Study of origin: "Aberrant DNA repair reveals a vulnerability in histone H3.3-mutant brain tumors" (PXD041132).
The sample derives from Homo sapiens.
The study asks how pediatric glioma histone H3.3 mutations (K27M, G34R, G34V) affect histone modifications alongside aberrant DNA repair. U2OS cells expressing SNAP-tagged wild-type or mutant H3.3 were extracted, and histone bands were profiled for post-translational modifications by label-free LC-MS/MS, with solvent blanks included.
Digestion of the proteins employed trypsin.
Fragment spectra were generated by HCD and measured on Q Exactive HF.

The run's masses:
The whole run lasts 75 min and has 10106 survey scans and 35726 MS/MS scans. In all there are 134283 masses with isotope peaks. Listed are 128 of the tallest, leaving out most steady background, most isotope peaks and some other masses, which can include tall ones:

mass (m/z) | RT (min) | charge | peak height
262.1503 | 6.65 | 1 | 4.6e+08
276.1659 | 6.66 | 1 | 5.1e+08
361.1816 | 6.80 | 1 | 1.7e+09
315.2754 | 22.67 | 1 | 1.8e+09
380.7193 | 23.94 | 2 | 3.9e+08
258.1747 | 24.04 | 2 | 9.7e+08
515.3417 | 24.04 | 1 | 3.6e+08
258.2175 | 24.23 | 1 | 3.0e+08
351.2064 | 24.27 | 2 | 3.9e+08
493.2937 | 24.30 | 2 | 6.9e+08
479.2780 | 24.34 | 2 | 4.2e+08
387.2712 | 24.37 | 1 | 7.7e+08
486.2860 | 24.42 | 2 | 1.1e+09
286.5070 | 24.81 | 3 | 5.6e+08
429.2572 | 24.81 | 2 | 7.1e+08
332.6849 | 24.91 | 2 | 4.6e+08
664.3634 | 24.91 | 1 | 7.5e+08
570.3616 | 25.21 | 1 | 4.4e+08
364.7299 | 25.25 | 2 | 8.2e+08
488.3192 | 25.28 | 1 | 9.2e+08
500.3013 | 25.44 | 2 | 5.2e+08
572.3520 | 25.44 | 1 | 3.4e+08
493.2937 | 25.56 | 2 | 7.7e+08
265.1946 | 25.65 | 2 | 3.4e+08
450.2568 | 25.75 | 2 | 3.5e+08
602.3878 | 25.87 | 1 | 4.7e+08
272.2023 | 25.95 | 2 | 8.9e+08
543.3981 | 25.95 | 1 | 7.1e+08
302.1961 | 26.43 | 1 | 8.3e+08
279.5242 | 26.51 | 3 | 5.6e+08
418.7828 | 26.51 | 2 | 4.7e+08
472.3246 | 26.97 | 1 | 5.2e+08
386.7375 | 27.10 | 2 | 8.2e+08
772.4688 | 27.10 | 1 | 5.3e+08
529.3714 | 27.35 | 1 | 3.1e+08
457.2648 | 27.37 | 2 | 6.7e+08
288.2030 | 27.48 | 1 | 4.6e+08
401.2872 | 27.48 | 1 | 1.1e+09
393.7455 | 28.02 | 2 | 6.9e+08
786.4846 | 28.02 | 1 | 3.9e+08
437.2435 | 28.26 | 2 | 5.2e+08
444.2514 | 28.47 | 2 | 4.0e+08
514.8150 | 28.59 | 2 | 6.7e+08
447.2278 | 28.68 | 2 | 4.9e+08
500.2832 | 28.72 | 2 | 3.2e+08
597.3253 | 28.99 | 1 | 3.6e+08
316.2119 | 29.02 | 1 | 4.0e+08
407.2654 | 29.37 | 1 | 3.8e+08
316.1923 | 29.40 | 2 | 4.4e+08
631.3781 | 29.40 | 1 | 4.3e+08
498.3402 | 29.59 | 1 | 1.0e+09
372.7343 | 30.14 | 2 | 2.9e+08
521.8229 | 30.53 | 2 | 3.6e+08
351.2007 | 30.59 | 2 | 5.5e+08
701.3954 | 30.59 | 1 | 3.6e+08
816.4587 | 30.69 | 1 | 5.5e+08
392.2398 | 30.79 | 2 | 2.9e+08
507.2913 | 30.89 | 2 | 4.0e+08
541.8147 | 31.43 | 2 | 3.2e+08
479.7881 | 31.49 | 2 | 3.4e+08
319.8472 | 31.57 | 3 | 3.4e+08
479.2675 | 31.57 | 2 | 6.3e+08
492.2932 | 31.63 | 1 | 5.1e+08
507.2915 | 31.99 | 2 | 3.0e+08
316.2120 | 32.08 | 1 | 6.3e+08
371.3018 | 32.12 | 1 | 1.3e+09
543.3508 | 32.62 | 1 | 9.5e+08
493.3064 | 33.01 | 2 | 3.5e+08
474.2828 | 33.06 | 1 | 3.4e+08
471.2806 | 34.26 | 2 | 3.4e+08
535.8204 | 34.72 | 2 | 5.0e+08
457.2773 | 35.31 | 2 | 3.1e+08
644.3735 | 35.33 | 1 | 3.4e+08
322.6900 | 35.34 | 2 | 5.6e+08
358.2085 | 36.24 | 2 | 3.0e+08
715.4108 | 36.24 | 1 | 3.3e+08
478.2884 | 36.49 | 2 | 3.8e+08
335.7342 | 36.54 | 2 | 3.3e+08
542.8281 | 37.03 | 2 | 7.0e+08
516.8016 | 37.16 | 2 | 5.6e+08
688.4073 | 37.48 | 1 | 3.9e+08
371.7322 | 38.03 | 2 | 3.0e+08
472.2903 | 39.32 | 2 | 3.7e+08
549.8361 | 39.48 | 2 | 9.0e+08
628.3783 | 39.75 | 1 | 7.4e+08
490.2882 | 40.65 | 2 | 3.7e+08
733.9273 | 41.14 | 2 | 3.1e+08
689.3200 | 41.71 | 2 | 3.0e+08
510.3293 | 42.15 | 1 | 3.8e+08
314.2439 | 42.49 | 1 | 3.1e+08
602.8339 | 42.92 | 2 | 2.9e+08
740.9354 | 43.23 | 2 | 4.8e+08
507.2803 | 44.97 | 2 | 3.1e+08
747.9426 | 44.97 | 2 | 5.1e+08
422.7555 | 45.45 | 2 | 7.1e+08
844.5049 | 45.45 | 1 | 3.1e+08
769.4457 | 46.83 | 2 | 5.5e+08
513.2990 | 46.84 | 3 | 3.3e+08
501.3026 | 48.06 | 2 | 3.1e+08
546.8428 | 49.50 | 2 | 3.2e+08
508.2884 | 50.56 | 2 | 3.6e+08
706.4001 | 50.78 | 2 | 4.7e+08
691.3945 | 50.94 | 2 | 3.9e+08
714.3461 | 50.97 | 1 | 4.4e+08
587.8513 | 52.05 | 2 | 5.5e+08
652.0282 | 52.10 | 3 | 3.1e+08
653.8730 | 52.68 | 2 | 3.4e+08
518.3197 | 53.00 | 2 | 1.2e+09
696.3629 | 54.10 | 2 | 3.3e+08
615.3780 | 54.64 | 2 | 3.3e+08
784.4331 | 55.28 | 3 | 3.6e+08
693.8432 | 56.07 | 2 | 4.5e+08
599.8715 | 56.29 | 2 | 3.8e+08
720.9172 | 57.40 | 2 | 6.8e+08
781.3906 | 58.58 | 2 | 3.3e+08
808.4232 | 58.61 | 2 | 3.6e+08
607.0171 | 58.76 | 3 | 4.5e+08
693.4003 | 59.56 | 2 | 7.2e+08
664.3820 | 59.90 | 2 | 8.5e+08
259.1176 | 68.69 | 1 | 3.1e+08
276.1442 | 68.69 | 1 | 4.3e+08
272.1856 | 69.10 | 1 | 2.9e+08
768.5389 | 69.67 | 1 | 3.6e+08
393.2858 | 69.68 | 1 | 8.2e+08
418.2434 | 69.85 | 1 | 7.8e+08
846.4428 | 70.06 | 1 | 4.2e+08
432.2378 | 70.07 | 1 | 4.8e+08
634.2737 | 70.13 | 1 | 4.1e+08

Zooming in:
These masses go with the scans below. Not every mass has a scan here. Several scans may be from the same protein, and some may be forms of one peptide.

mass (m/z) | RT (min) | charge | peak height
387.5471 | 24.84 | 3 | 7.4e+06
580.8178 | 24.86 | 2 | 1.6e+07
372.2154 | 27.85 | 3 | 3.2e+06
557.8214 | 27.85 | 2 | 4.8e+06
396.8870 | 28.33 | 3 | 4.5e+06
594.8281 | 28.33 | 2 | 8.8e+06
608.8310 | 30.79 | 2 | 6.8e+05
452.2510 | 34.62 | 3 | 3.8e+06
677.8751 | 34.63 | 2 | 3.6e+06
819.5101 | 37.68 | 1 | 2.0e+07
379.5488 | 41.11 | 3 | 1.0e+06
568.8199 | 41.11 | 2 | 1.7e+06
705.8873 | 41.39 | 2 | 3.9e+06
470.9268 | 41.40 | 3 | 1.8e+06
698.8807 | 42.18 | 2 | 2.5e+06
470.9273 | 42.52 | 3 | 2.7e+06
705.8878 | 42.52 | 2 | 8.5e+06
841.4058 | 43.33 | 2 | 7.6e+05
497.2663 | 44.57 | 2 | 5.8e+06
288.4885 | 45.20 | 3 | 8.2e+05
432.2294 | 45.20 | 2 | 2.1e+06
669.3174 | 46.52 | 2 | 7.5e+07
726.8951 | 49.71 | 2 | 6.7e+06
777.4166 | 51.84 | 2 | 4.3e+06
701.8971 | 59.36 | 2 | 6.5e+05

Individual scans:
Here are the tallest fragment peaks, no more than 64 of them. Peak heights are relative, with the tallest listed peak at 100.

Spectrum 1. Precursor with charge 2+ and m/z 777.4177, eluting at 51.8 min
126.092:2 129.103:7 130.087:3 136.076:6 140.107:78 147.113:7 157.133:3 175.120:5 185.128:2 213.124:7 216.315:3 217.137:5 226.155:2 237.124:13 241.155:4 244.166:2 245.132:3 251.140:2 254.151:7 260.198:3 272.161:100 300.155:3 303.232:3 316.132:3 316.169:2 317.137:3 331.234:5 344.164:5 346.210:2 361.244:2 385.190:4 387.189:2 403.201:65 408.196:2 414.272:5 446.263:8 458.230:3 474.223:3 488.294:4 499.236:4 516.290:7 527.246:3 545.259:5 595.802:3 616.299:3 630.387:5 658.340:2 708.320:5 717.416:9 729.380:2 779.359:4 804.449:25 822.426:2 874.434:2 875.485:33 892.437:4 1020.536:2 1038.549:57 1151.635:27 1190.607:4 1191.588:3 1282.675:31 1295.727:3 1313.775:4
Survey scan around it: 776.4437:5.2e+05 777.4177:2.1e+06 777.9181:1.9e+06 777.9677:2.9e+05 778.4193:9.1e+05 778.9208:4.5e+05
Labelled peaks:
y(1): 147.113
y(2): 260.198
y(3): 331.234
y(4): 446.263
y(5): 630.387
y(6): 717.416
y(7): 804.449
y(8): 875.485
y(9): 1038.549
y(10): 1151.635
y(11): 1282.675
b(2): 272.161
b(3): 403.201
b(4): 516.290
y(1)-H2O: 129.103
y(1)-NH3: 130.087
y(9)-H2O: 1020.536
b(2)-H2O: 254.151
b(3)-H2O: 385.190
a(2): 244.166
a(4): 488.294
int. AI-CO: 157.133
int. AI: 185.128
int. MI-CO: 217.137
int. MI: 245.132
int. K[Propionyl]D: 300.155
int. K[Propionyl]M: 316.169
int. SK[Propionyl]D: 387.189
int. MIY: 408.196
int. SSK[Propionyl]D: 474.223
immonium Y: 136.076
Possible peptides:
1. SK[Propionyl]MIYASSK[Propionyl]DAIK 90%
Source protein: Cofilin-1 (CFL1, P23528) (or a close relative)

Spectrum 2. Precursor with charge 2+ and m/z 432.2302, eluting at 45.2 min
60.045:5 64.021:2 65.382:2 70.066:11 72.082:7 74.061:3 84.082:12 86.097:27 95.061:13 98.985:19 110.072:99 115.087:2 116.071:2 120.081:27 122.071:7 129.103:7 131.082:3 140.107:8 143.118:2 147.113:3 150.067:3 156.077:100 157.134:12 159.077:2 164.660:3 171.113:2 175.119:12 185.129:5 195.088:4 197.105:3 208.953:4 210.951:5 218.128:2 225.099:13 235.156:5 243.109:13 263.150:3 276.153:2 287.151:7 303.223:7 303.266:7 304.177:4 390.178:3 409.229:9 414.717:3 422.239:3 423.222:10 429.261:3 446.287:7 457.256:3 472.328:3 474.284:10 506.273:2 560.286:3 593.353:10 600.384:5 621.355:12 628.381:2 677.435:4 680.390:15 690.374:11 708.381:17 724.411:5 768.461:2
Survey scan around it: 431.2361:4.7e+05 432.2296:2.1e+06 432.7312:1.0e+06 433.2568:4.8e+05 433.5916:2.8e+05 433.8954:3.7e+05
Labelled peaks:
y(1): 156.077
y(2): 243.109
y(3): 390.178
y(5): 560.286
b(2): 304.177
b(4): 474.284
b(5): 621.355
b(6): 708.381
y(2)-H2O: 225.099
b(2)-NH3: 287.151
b(4)-NH3: 457.256
b(6)-H2O: 690.374
a(4): 446.287
a(5): 593.353
a(6): 680.390
precursor-H2O^2: 423.222
int. GI-CO: 143.118
int. GI: 171.113
immonium S: 60.045
immonium L/I: 86.097
immonium H: 110.072
immonium F: 120.081
Possible peptides:
1. FRGIFSH 95%
Source protein: AH receptor-interacting protein (AIP, O00170)

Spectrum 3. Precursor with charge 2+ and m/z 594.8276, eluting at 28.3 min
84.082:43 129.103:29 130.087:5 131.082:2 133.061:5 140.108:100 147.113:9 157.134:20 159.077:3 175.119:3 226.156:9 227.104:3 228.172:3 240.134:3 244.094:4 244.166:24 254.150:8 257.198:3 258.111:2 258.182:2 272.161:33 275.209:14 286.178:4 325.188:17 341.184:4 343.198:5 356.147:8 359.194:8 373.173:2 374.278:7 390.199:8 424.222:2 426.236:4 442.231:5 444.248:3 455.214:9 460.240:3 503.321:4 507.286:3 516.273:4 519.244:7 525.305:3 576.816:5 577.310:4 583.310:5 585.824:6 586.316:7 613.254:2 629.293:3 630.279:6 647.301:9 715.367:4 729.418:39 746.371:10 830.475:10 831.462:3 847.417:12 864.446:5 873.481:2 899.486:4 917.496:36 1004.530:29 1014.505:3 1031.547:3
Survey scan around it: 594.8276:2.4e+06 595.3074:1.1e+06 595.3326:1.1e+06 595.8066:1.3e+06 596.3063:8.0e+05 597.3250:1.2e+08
Labelled peaks:
y(1): 147.113
y(2): 275.209
y(3): 374.278
y(4): 503.321
y(6): 729.418
y(8): 917.496
y(9): 1004.530
b(2): 272.161
b(3): 359.194
b(4): 460.240
y(1)-H2O: 129.103
y(1)-NH3: 130.087
y(2)-H2O: 257.198
y(2)-NH3: 258.182
y(8)-H2O: 899.486
b(2)-H2O: 254.150
b(3)-H2O: 341.184
b(4)-H2O: 442.231
a(1): 157.134
a(2): 244.166
precursor-H2O^2: 585.824
precursor-NH3^2: 586.316
int. PE: 227.104
int. VK: 228.172
int. PEE: 356.147
int. SSTP: 373.173
int. PEEV: 455.214
int. PEEVK: 583.310
immonium K-NH3: 84.082
Possible peptides:
1. K[Propionyl]SSTPEEVKK 85%
Source protein: Cofilin-1 (CFL1, P23528)

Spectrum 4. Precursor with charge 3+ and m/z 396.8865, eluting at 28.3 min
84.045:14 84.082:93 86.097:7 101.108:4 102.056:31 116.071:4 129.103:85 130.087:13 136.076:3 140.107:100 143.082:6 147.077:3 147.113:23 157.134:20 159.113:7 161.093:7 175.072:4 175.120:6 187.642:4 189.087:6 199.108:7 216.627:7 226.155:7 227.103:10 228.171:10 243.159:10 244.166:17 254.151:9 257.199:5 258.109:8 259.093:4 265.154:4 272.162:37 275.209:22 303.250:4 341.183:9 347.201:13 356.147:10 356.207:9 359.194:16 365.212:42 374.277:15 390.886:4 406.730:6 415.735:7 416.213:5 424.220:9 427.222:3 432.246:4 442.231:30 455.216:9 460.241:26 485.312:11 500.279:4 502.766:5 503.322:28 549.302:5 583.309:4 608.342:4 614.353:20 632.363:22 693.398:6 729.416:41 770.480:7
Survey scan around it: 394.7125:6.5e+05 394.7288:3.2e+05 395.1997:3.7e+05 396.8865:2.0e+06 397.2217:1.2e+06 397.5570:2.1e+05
The same neutral mass as scan 3, in a different charge state and at about the same time. The peaks in common include that scan's b(2), b(3), b(4), y(1), y(2), y(3), y(4) and y(6).
Labelled peaks:
y(1): 147.113
y(2): 275.209
y(3): 374.277
y(3)^2: 187.642
y(4): 503.322
y(5): 632.363
y(6): 729.416
y(6)^2: 365.212
y(7)^2: 415.735
y(9)^2: 502.766
b(2): 272.162
b(3): 359.194
b(4): 460.241
y(1)-H2O: 129.103
y(1)-NH3: 130.087
y(2)-H2O: 257.199
y(4)-H2O: 485.312
y(4)-H2O^2: 243.159
y(5)-H2O: 614.353
y(6)-H2O^2: 356.207
y(7)-H2O^2: 406.730
b(2)-H2O: 254.151
b(3)-H2O: 341.183
b(4)-H2O: 442.231
a(1): 157.134
a(2): 244.166
a(4): 432.246
precursor-H2O^3: 390.886
int. SS-CO: 147.077
int. ST-CO: 161.093
int. SS: 175.072
int. ST: 189.087
int. TP: 199.108
int. PE: 227.103
int. VK: 228.171
int. EE: 259.093
int. PEE: 356.147
int. PEEV: 455.216
int. PEEVK: 583.309
immonium E-H2O: 84.045
immonium K-NH3: 84.082
immonium K: 101.108
immonium E: 102.056
Possible peptides:
1. K[Propionyl]SSTPEEVKK 70%
2. [Propionyl]-KSSTPEEVKK 20%
The doubt is over which residue is modified.
Source protein: Cofilin-1 (CFL1, P23528)

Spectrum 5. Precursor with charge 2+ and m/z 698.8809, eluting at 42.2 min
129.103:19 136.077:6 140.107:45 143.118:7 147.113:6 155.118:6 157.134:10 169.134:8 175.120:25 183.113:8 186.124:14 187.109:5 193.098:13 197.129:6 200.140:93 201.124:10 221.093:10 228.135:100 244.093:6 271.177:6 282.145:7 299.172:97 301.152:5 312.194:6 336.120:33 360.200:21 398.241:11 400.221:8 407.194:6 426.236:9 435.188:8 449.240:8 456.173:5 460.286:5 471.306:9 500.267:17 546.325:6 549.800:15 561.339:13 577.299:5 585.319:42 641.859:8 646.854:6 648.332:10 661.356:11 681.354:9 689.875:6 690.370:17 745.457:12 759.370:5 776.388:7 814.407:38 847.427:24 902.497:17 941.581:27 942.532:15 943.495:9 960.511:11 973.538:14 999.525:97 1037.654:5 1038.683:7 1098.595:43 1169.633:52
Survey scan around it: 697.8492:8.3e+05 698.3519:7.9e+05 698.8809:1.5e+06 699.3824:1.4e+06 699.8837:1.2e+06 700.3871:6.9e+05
Labelled peaks:
y(1): 175.120
y(3): 360.200
y(7): 814.407
y(9): 999.525
y(9)^2: 500.267
y(10): 1098.595
y(10)^2: 549.800
y(11): 1169.633
y(11)^2: 585.319
y(12)^2: 641.859
b(2): 228.135
b(3): 299.172
b(4): 398.241
b(3)-NH3: 282.145
b(7)-NH3: 681.354
a(2): 200.140
a(3): 271.177
precursor-H2O^2: 689.875
precursor-NH3^2: 690.370
int. GK: 186.124
int. GKD: 301.152
int. VGKD: 400.221
Possible peptides:
1. NIAVGKDPLEGQR 99%
Source protein: AH receptor-interacting protein (AIP, O00170)
Another precursor seems to contribute: GYDVIAQAQSGTGK (2+, m/z 697.85): y(1) 147.113, b(2) 221.093, b(3) 336.120, b(4) 435.188, y(5) 449.240, y(6) 577.299, y(7) 648.332, y(8) 776.388, y(9) 847.427, y(10) 960.511

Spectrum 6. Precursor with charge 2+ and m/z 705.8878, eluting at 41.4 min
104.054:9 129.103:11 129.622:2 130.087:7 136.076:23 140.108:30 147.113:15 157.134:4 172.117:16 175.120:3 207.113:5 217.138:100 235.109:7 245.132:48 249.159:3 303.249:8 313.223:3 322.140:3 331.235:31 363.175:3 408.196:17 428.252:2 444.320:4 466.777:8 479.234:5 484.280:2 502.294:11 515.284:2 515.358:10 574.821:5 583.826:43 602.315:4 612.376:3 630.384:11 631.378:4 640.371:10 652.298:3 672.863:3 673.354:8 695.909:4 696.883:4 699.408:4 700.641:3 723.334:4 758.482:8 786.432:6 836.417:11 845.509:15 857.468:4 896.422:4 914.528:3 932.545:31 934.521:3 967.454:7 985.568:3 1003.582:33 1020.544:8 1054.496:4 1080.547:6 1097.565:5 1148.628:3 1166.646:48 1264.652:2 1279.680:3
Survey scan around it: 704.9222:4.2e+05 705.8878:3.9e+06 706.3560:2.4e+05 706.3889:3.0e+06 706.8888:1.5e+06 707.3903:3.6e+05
Labelled peaks:
y(1): 147.113
y(2): 331.235
y(3): 444.320
y(4): 515.358
y(5): 630.384
y(6): 758.482
y(7): 845.509
y(8): 932.545
y(8)^2: 466.777
y(9): 1003.582
y(9)^2: 502.294
y(10): 1166.646
y(10)^2: 583.826
y(11)^2: 640.371
b(2): 245.132
b(3): 408.196
b(4): 479.234
b(8): 896.422
b(9): 967.454
b(10): 1080.547
y(1)-H2O: 129.103
y(1)-NH3: 130.087
y(2)-H2O: 313.223
y(5)-H2O: 612.376
y(8)-H2O: 914.528
y(9)-H2O: 985.568
y(10)-H2O: 1148.628
y(10)-H2O^2: 574.821
a(2): 217.138
precursor-H2O^2: 696.883
int. YA-CO: 207.113
int. YA: 235.109
int. YAS: 322.140
int. KDAI: 428.252
int. DAIK[Propionyl]: 484.280
immonium M: 104.054
immonium Y: 136.076
Possible peptides:
1. MIYASSKDAIK[Propionyl]K 90%
Source protein: Cofilin-1 (CFL1, P23528) (or a close relative)

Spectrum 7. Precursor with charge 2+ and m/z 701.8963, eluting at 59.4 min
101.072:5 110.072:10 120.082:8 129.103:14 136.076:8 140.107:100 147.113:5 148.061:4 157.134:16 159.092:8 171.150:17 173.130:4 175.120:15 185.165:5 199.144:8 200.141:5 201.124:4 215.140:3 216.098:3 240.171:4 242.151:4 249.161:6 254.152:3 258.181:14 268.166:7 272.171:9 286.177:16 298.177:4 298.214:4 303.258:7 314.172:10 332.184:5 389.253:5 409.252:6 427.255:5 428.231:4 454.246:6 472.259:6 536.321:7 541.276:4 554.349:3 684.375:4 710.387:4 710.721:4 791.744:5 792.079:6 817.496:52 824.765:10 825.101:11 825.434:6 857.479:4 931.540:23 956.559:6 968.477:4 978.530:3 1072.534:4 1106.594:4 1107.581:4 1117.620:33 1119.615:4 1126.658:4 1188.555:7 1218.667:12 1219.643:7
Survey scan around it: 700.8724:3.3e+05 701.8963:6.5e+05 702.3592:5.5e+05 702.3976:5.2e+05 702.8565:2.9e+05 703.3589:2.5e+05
Labelled peaks:
y(1): 175.120
y(3): 389.253
y(4): 536.321
y(6): 817.496
y(6)^2: 409.252
y(7): 931.540
y(8): 1117.620
y(9): 1218.667
b(2): 286.177
b(3): 472.259
b(2)-H2O: 268.166
b(3)-H2O: 454.246
a(1): 157.134
a(2): 258.181
immonium F: 120.082
immonium W: 159.092
Possible peptides:
1. K[Propionyl]TWNPK[Propionyl]FTLR 90%
Source protein: Striatin-4 (STRN4, Q9NRL3) (or a close relative)

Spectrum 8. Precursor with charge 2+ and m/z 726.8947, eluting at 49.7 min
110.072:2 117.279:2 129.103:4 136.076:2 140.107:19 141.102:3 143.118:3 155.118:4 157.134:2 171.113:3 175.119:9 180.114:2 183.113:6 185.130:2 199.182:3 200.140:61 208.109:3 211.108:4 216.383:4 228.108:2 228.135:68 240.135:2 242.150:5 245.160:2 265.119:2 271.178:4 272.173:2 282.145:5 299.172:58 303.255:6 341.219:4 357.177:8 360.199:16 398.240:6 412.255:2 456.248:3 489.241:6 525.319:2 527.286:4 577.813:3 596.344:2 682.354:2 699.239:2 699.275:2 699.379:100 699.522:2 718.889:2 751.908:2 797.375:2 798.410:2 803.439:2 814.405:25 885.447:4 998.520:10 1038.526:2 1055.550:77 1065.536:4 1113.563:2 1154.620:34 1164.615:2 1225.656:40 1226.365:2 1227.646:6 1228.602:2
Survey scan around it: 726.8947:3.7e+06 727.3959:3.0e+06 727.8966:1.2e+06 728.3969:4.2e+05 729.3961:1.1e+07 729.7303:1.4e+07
Compared with scan 5, this peptide measures about 56.03 Da heavier. Shared peaks include that scan's b(2), b(3), b(4), y(1), y(3) and y(7). Shifted by that mass, divided by the ion's charge: that scan's y(9) to 1055.550, y(10) to 1154.620, y(10)^2 to 577.813, y(11) to 1225.656.
Labelled peaks:
y(1): 175.119
y(3): 360.199
y(4): 489.241
y(6): 699.379
y(7): 814.405
y(8): 998.520
y(9): 1055.550
y(10): 1154.620
y(10)^2: 577.813
y(11): 1225.656
b(2): 228.135
b(3): 299.172
b(4): 398.240
y(6)-NH3: 682.354
y(7)-NH3: 797.375
y(9)-NH3: 1038.526
b(2)-NH3: 211.108
b(3)-NH3: 282.145
a(2): 200.140
a(3): 271.178
int. AV-CO: 143.118
int. IA-CO: 157.134
int. AV: 171.113
int. IA: 185.130
int. GK[Propionyl]: 242.150
int. VGK[Propionyl]: 341.219
int. GK[Propionyl]D: 357.177
int. AVGK[Propionyl]: 412.255
int. VGK[Propionyl]D: 456.248
Possible peptides:
1. NIAVGK[Propionyl]DPLEGQR 90%
Source protein: AH receptor-interacting protein (AIP, O00170)

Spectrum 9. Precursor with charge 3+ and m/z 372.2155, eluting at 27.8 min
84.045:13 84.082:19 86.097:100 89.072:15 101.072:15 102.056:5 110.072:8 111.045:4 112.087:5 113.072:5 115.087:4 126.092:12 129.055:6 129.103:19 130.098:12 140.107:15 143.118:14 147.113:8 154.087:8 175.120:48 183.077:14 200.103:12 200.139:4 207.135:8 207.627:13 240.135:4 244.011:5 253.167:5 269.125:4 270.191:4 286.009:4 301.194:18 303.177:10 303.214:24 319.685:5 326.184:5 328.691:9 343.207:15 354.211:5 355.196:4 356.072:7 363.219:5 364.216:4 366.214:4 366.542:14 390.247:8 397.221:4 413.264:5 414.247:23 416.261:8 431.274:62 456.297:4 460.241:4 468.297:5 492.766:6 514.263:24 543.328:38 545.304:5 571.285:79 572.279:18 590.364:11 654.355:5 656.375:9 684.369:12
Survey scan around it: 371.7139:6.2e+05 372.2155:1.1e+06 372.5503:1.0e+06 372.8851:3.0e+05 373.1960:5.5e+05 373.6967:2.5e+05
Labelled peaks:
y(1): 175.120
y(2): 303.214
y(3): 431.274
y(5)^2: 301.194
b(2): 270.191
b(4): 514.263
b(5): 571.285
b(6): 684.369
y(3)-H2O: 413.264
y(3)-NH3: 414.247
y(3)-NH3^2: 207.627
y(8)-NH3^2: 492.766
b(2)-NH3: 253.167
a(6): 656.375
precursor-H2O^3: 366.214
precursor-NH3^3: 366.542
immonium E-H2O: 84.045
immonium K-NH3: 84.082
immonium L/I: 86.097
immonium Q: 101.072
immonium E: 102.056
immonium R-NH3: 112.087
Possible peptides:
1. LREDGIQKR 99%
Source protein: AH receptor-interacting protein (AIP, O00170)

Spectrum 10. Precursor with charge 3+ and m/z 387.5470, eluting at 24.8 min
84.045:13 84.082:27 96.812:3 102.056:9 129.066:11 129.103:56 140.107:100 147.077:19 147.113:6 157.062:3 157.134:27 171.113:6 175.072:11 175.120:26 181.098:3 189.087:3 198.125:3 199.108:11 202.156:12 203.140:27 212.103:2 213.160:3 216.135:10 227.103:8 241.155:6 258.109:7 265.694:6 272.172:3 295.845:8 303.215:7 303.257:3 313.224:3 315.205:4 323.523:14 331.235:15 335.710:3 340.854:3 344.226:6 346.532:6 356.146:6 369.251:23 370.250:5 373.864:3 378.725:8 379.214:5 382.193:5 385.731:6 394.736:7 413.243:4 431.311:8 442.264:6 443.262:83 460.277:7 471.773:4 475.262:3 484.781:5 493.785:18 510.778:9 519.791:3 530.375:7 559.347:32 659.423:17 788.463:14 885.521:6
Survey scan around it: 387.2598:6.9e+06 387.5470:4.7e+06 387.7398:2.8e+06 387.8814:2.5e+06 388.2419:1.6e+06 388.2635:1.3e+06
Labelled peaks:
y(1): 175.120
y(2): 303.215
y(3): 431.311
y(4): 530.375
y(4)^2: 265.694
y(5): 659.423
y(6): 788.463
y(6)^2: 394.736
y(7): 885.521
y(7)^2: 443.262
y(7)^3: 295.845
y(8)^2: 493.785
b(2): 175.072
y(6)-H2O^2: 385.731
y(8)-H2O^2: 484.781
b(2)-H2O: 157.062
b(3)-H2O: 258.109
a(2): 147.077
int. PEE: 356.146
immonium E-H2O: 84.045
immonium K-NH3: 84.082
immonium E: 102.056
Possible peptides:
1. SSTPEEVKKR 99%
Source protein: Cofilin-1 (CFL1, P23528)

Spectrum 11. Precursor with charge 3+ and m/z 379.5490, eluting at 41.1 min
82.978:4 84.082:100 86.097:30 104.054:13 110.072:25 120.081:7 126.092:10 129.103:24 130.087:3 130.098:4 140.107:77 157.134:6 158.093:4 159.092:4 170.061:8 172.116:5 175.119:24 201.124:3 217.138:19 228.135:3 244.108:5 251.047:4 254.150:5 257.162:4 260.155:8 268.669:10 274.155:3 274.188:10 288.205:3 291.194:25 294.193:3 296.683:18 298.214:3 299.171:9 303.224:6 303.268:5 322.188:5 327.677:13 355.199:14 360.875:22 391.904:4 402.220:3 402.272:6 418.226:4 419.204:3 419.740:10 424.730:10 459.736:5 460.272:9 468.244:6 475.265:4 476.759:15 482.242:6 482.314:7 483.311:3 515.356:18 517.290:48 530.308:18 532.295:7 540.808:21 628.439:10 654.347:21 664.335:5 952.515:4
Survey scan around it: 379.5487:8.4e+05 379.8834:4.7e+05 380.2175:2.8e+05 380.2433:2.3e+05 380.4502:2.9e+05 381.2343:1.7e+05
Labelled peaks:
y(1): 175.119
y(2): 274.188
y(3): 460.272
y(4): 517.290
y(5): 654.347
y(5)^2: 327.677
y(6)^2: 419.740
y(7): 952.515
y(7)^2: 476.759
b(2): 299.171
y(1)-NH3: 158.093
y(2)-NH3: 257.162
y(7)-NH3^2: 468.244
a(1): 157.134
immonium H: 110.072
immonium W: 159.092
Possible peptides:
1. K[Propionyl]NK[Propionyl]HGWVR 85%
Source protein: Large ribosomal subunit protein bL34m (MRPL34, Q9BQ48)

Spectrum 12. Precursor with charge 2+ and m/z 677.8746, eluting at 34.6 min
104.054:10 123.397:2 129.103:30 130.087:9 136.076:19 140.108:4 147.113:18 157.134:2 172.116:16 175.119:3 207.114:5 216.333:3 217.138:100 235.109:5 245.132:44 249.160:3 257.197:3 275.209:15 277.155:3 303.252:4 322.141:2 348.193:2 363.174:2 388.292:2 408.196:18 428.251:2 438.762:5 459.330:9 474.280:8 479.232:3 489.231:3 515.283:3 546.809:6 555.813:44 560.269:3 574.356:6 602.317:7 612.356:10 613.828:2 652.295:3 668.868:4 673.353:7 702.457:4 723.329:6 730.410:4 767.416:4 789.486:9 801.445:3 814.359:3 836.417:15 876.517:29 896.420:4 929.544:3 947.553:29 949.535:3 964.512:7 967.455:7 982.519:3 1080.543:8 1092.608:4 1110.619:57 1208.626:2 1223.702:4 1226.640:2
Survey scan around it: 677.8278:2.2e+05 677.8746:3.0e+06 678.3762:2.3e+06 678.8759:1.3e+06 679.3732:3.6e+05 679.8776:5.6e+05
Compared with scan 6, this peptide measures about 56.03 Da lighter. Recurring here: scan 6's b(2), b(3), b(4), b(8), b(9), b(10) and y(1). Moved by the same mass: scan 6's y(2) to 275.209, y(3) to 388.292, y(4) to 459.330, y(5) to 574.356, y(6) to 702.457.
Labelled peaks:
y(1): 147.113
y(2): 275.209
y(3): 388.292
y(4): 459.330
y(5): 574.356
y(6): 702.457
y(7): 789.486
y(8): 876.517
y(8)^2: 438.762
y(9): 947.553
y(9)^2: 474.280
y(10): 1110.619
y(10)^2: 555.813
y(11): 1223.702
y(11)^2: 612.356
b(2): 245.132
b(3): 408.196
b(4): 479.232
b(8): 896.420
b(9): 967.455
b(10): 1080.543
y(1)-H2O: 129.103
y(1)-NH3: 130.087
y(2)-H2O: 257.197
y(9)-H2O: 929.544
y(10)-H2O: 1092.608
y(10)-H2O^2: 546.809
a(2): 217.138
precursor-H2O^2: 668.868
int. YA-CO: 207.114
int. YA: 235.109
int. IY-CO: 249.160
int. IY: 277.155
int. YAS: 322.141
int. IYA: 348.193
int. KDAI: 428.251
immonium M: 104.054
immonium Y: 136.076
Possible peptides:
1. MIYASSKDAIKK 99%
Source protein: Cofilin-1 (CFL1, P23528) (or a close relative)

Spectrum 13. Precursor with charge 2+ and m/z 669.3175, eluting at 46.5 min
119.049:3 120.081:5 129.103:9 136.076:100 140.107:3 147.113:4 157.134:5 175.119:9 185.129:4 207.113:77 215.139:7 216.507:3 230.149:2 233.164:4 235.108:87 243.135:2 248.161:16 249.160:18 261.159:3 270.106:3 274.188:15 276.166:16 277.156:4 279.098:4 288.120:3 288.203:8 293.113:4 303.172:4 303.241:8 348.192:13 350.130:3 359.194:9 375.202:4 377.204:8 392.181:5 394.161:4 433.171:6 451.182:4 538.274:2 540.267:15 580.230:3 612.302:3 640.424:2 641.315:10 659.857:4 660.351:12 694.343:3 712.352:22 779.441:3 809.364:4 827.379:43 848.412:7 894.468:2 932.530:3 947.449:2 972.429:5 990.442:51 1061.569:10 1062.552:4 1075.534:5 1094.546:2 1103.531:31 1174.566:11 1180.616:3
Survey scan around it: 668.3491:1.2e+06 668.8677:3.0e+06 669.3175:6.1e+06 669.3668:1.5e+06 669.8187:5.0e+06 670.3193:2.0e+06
Labelled peaks:
y(1): 147.113
y(2): 248.161
y(3): 377.204
y(4): 540.267
y(5): 641.315
y(6): 712.352
y(7): 827.379
y(8): 990.442
y(9): 1103.531
y(10): 1174.566
b(2): 235.108
b(3): 348.192
y(1)-H2O: 129.103
y(2)-H2O: 230.149
y(3)-H2O: 359.194
y(6)-H2O: 694.343
y(7)-H2O: 809.364
y(8)-H2O: 972.429
a(2): 207.113
int. AL-CO: 157.134
int. AL: 185.129
int. LY-CO: 249.160
int. DAT-H2O: 270.106
int. LY: 277.156
int. YD: 279.098
int. DAT: 288.120
int. YE: 293.113
int. LYD: 392.181
int. TYE: 394.161
int. YDAT: 451.182
immonium Y: 136.076
Possible peptides:
1. YALYDATYETK 99%
Source protein: Cofilin-1 (CFL1, P23528) (or a close relative)

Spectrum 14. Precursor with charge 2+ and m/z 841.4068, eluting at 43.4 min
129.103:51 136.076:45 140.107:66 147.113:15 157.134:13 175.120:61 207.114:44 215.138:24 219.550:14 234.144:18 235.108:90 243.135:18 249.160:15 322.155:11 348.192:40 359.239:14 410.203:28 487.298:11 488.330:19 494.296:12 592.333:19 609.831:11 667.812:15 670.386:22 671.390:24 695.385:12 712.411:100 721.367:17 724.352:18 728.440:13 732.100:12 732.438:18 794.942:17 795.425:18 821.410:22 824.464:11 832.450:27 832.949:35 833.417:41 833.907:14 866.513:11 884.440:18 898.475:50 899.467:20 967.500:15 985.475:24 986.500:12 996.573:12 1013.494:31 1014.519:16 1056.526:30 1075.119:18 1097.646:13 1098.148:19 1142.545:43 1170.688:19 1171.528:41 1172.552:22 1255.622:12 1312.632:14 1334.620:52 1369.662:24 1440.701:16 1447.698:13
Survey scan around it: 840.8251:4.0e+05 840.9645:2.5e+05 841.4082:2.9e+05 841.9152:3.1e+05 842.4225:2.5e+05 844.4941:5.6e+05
Compared with scan 13, the neutral mass is about 344.18 Da heavier. Recurring here: that scan's b(2), b(3) and y(1). Moved by the same mass: scan 13's y(2) to 592.333 (y(5) here), y(3) to 721.367 (y(6) here), y(4) to 884.440 (y(7) here), y(5) to 985.475 (y(8) here), y(6) to 1056.526 (y(9) here).
Labelled peaks:
y(1): 147.113
y(2): 234.144
y(5): 592.333
y(6): 721.367
y(7): 884.440
y(8): 985.475
y(9): 1056.526
y(11): 1334.620
y(11)^2: 667.812
y(12): 1447.698
y(12)^2: 724.352
b(2): 235.108
b(3): 348.192
y(1)-H2O: 129.103
a(2): 207.114
immonium Y: 136.076
Possible peptides:
1. YALYDATYETKESK 90%
Source protein: Cofilin-1 (CFL1, P23528) (or a close relative)

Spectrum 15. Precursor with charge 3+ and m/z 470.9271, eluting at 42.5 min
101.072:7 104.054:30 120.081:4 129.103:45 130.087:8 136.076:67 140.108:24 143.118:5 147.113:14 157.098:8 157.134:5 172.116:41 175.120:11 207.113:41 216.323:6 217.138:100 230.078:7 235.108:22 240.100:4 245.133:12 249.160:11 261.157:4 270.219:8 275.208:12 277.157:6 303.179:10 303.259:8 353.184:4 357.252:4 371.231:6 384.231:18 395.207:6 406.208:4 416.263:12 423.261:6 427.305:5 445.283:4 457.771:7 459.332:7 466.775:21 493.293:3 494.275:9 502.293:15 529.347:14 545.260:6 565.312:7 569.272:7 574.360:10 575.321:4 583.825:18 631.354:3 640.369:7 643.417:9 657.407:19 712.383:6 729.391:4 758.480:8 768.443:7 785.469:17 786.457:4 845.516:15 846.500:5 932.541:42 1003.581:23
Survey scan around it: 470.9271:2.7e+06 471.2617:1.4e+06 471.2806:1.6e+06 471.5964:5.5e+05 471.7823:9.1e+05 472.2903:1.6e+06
The same neutral mass as scan 6, in a different charge state. A modification may sit on another residue here, which would move the fragments between the two sites. Recurring here: that scan's y(6), y(7), y(8), y(8)^2, y(9), y(9)^2, y(10)^2 and y(11)^2.
Labelled peaks:
y(1): 147.113
y(2): 275.208
y(4): 459.332
y(5): 574.360
y(6): 758.480
y(7): 845.516
y(7)^2: 423.261
y(8): 932.541
y(8)^2: 466.775
y(9): 1003.581
y(9)^2: 502.293
y(10)^2: 583.825
y(11)^2: 640.369
b(2): 245.133
y(1)-H2O: 129.103
y(1)-NH3: 130.087
y(6)-NH3^2: 371.231
y(8)-H2O^2: 457.771
y(9)-H2O^2: 493.293
y(10)-NH3^2: 575.321
y(11)-H2O^2: 631.354
a(2): 217.138
int. YA-CO: 207.113
int. YA: 235.108
int. IY-CO: 249.160
int. IY: 277.157
immonium M: 104.054
immonium Y: 136.076
Possible peptides:
1. MIYASSK[Propionyl]DAIKK 90%
Source protein: Cofilin-1 (CFL1, P23528) (or a close relative)

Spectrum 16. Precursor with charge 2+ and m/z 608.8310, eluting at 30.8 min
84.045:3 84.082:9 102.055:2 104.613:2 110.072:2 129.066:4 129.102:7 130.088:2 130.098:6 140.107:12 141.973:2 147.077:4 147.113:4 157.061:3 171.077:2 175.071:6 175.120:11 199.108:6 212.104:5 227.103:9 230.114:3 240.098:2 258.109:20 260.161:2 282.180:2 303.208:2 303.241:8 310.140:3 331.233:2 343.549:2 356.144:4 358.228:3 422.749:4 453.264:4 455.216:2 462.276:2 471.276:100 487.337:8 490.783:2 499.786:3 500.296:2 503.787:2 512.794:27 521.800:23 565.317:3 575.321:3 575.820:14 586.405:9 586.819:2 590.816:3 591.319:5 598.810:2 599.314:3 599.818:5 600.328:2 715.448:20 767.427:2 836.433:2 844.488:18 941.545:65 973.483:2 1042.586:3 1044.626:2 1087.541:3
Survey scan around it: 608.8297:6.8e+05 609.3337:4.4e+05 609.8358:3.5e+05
Compared with scan 10, the neutral mass is about 56.03 Da heavier. The peaks in common include that scan's b(2) and y(1). Moved by the same mass, divided by the ion's charge: that scan's y(3) to 487.337, y(4) to 586.405, y(5) to 715.448, y(6) to 844.488, y(6)^2 to 422.749.
Labelled peaks:
y(1): 175.120
y(3): 487.337
y(4): 586.405
y(5): 715.448
y(5)^2: 358.228
y(6): 844.488
y(6)^2: 422.749
y(7): 941.545
y(7)^2: 471.276
y(8): 1042.586
y(8)^2: 521.800
y(9)^2: 565.317
b(2): 175.071
y(8)-H2O^2: 512.794
b(2)-H2O: 157.061
b(3)-H2O: 258.109
a(2): 147.077
int. TP: 199.108
int. PE: 227.103
int. PEE: 356.144
int. PEEV: 455.216
int. PEEVK[Propionyl]K: 767.427
immonium E-H2O: 84.045
immonium K-NH3: 84.082
immonium E: 102.055
Possible peptides:
1. SSTPEEVK[Propionyl]KR 70%
2. SSTPEEVKK[Propionyl]R 20%
The doubt is over which residue is modified.
Source protein: Cofilin-1 (CFL1, P23528)

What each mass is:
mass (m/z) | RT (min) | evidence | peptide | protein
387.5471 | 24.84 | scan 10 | SSTPEEVKKR | CFL1
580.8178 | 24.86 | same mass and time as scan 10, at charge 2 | SSTPEEVKKR | CFL1
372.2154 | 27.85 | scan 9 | LREDGIQKR | AIP
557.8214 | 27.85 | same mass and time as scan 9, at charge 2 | LREDGIQKR | AIP
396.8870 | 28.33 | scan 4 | K[Propionyl]SSTPEEVKK (site uncertain) | CFL1
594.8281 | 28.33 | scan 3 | K[Propionyl]SSTPEEVKK | CFL1
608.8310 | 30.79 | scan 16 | SSTPEEVK[Propionyl]KR (site uncertain) | CFL1
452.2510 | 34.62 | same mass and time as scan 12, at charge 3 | MIYASSKDAIKK | CFL1 (or a close relative)
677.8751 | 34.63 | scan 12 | MIYASSKDAIKK | CFL1 (or a close relative)
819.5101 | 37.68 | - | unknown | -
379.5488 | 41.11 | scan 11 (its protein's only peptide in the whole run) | K[Propionyl]NK[Propionyl]HGWVR | MRPL34 (rests on one peptide)
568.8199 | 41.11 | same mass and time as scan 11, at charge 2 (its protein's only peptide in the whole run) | K[Propionyl]NK[Propionyl]HGWVR | MRPL34 (rests on one peptide)
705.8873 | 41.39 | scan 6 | MIYASSKDAIK[Propionyl]K | CFL1 (or a close relative)
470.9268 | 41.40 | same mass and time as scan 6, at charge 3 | MIYASSKDAIK[Propionyl]K | CFL1 (or a close relative)
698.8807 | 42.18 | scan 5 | NIAVGKDPLEGQR | AIP
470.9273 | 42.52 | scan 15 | MIYASSK[Propionyl]DAIKK | CFL1 (or a close relative)
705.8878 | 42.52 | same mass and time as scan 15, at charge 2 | MIYASSK[Propionyl]DAIKK | CFL1 (or a close relative)
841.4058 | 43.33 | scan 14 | YALYDATYETKESK | CFL1 (or a close relative)
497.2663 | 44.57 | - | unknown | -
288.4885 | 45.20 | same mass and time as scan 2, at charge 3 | FRGIFSH | AIP
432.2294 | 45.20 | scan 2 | FRGIFSH | AIP
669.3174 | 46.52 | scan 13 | YALYDATYETK | CFL1 (or a close relative)
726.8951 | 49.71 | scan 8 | NIAVGK[Propionyl]DPLEGQR | AIP
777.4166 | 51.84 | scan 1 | SK[Propionyl]MIYASSK[Propionyl]DAIK | CFL1 (or a close relative)
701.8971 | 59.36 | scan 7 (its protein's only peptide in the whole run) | K[Propionyl]TWNPK[Propionyl]FTLR | STRN4 (or a close relative) (rests on one peptide)

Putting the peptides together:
- Scans 1, 3, 4, 6, 10, 12, 13, 14, 15 and 16: 6 peptides of Cofilin-1 (CFL1, P23528). These scans cover residues 22-32, 82-95 and 113-126 of its 166 residues. 4 of the peptides could also come from a close relative.
- Scans 2, 5, 8 and 9: 3 peptides of AH receptor-interacting protein (AIP, O00170). These scans cover residues 8-16, 107-119 and 324-330 of its 330 residues.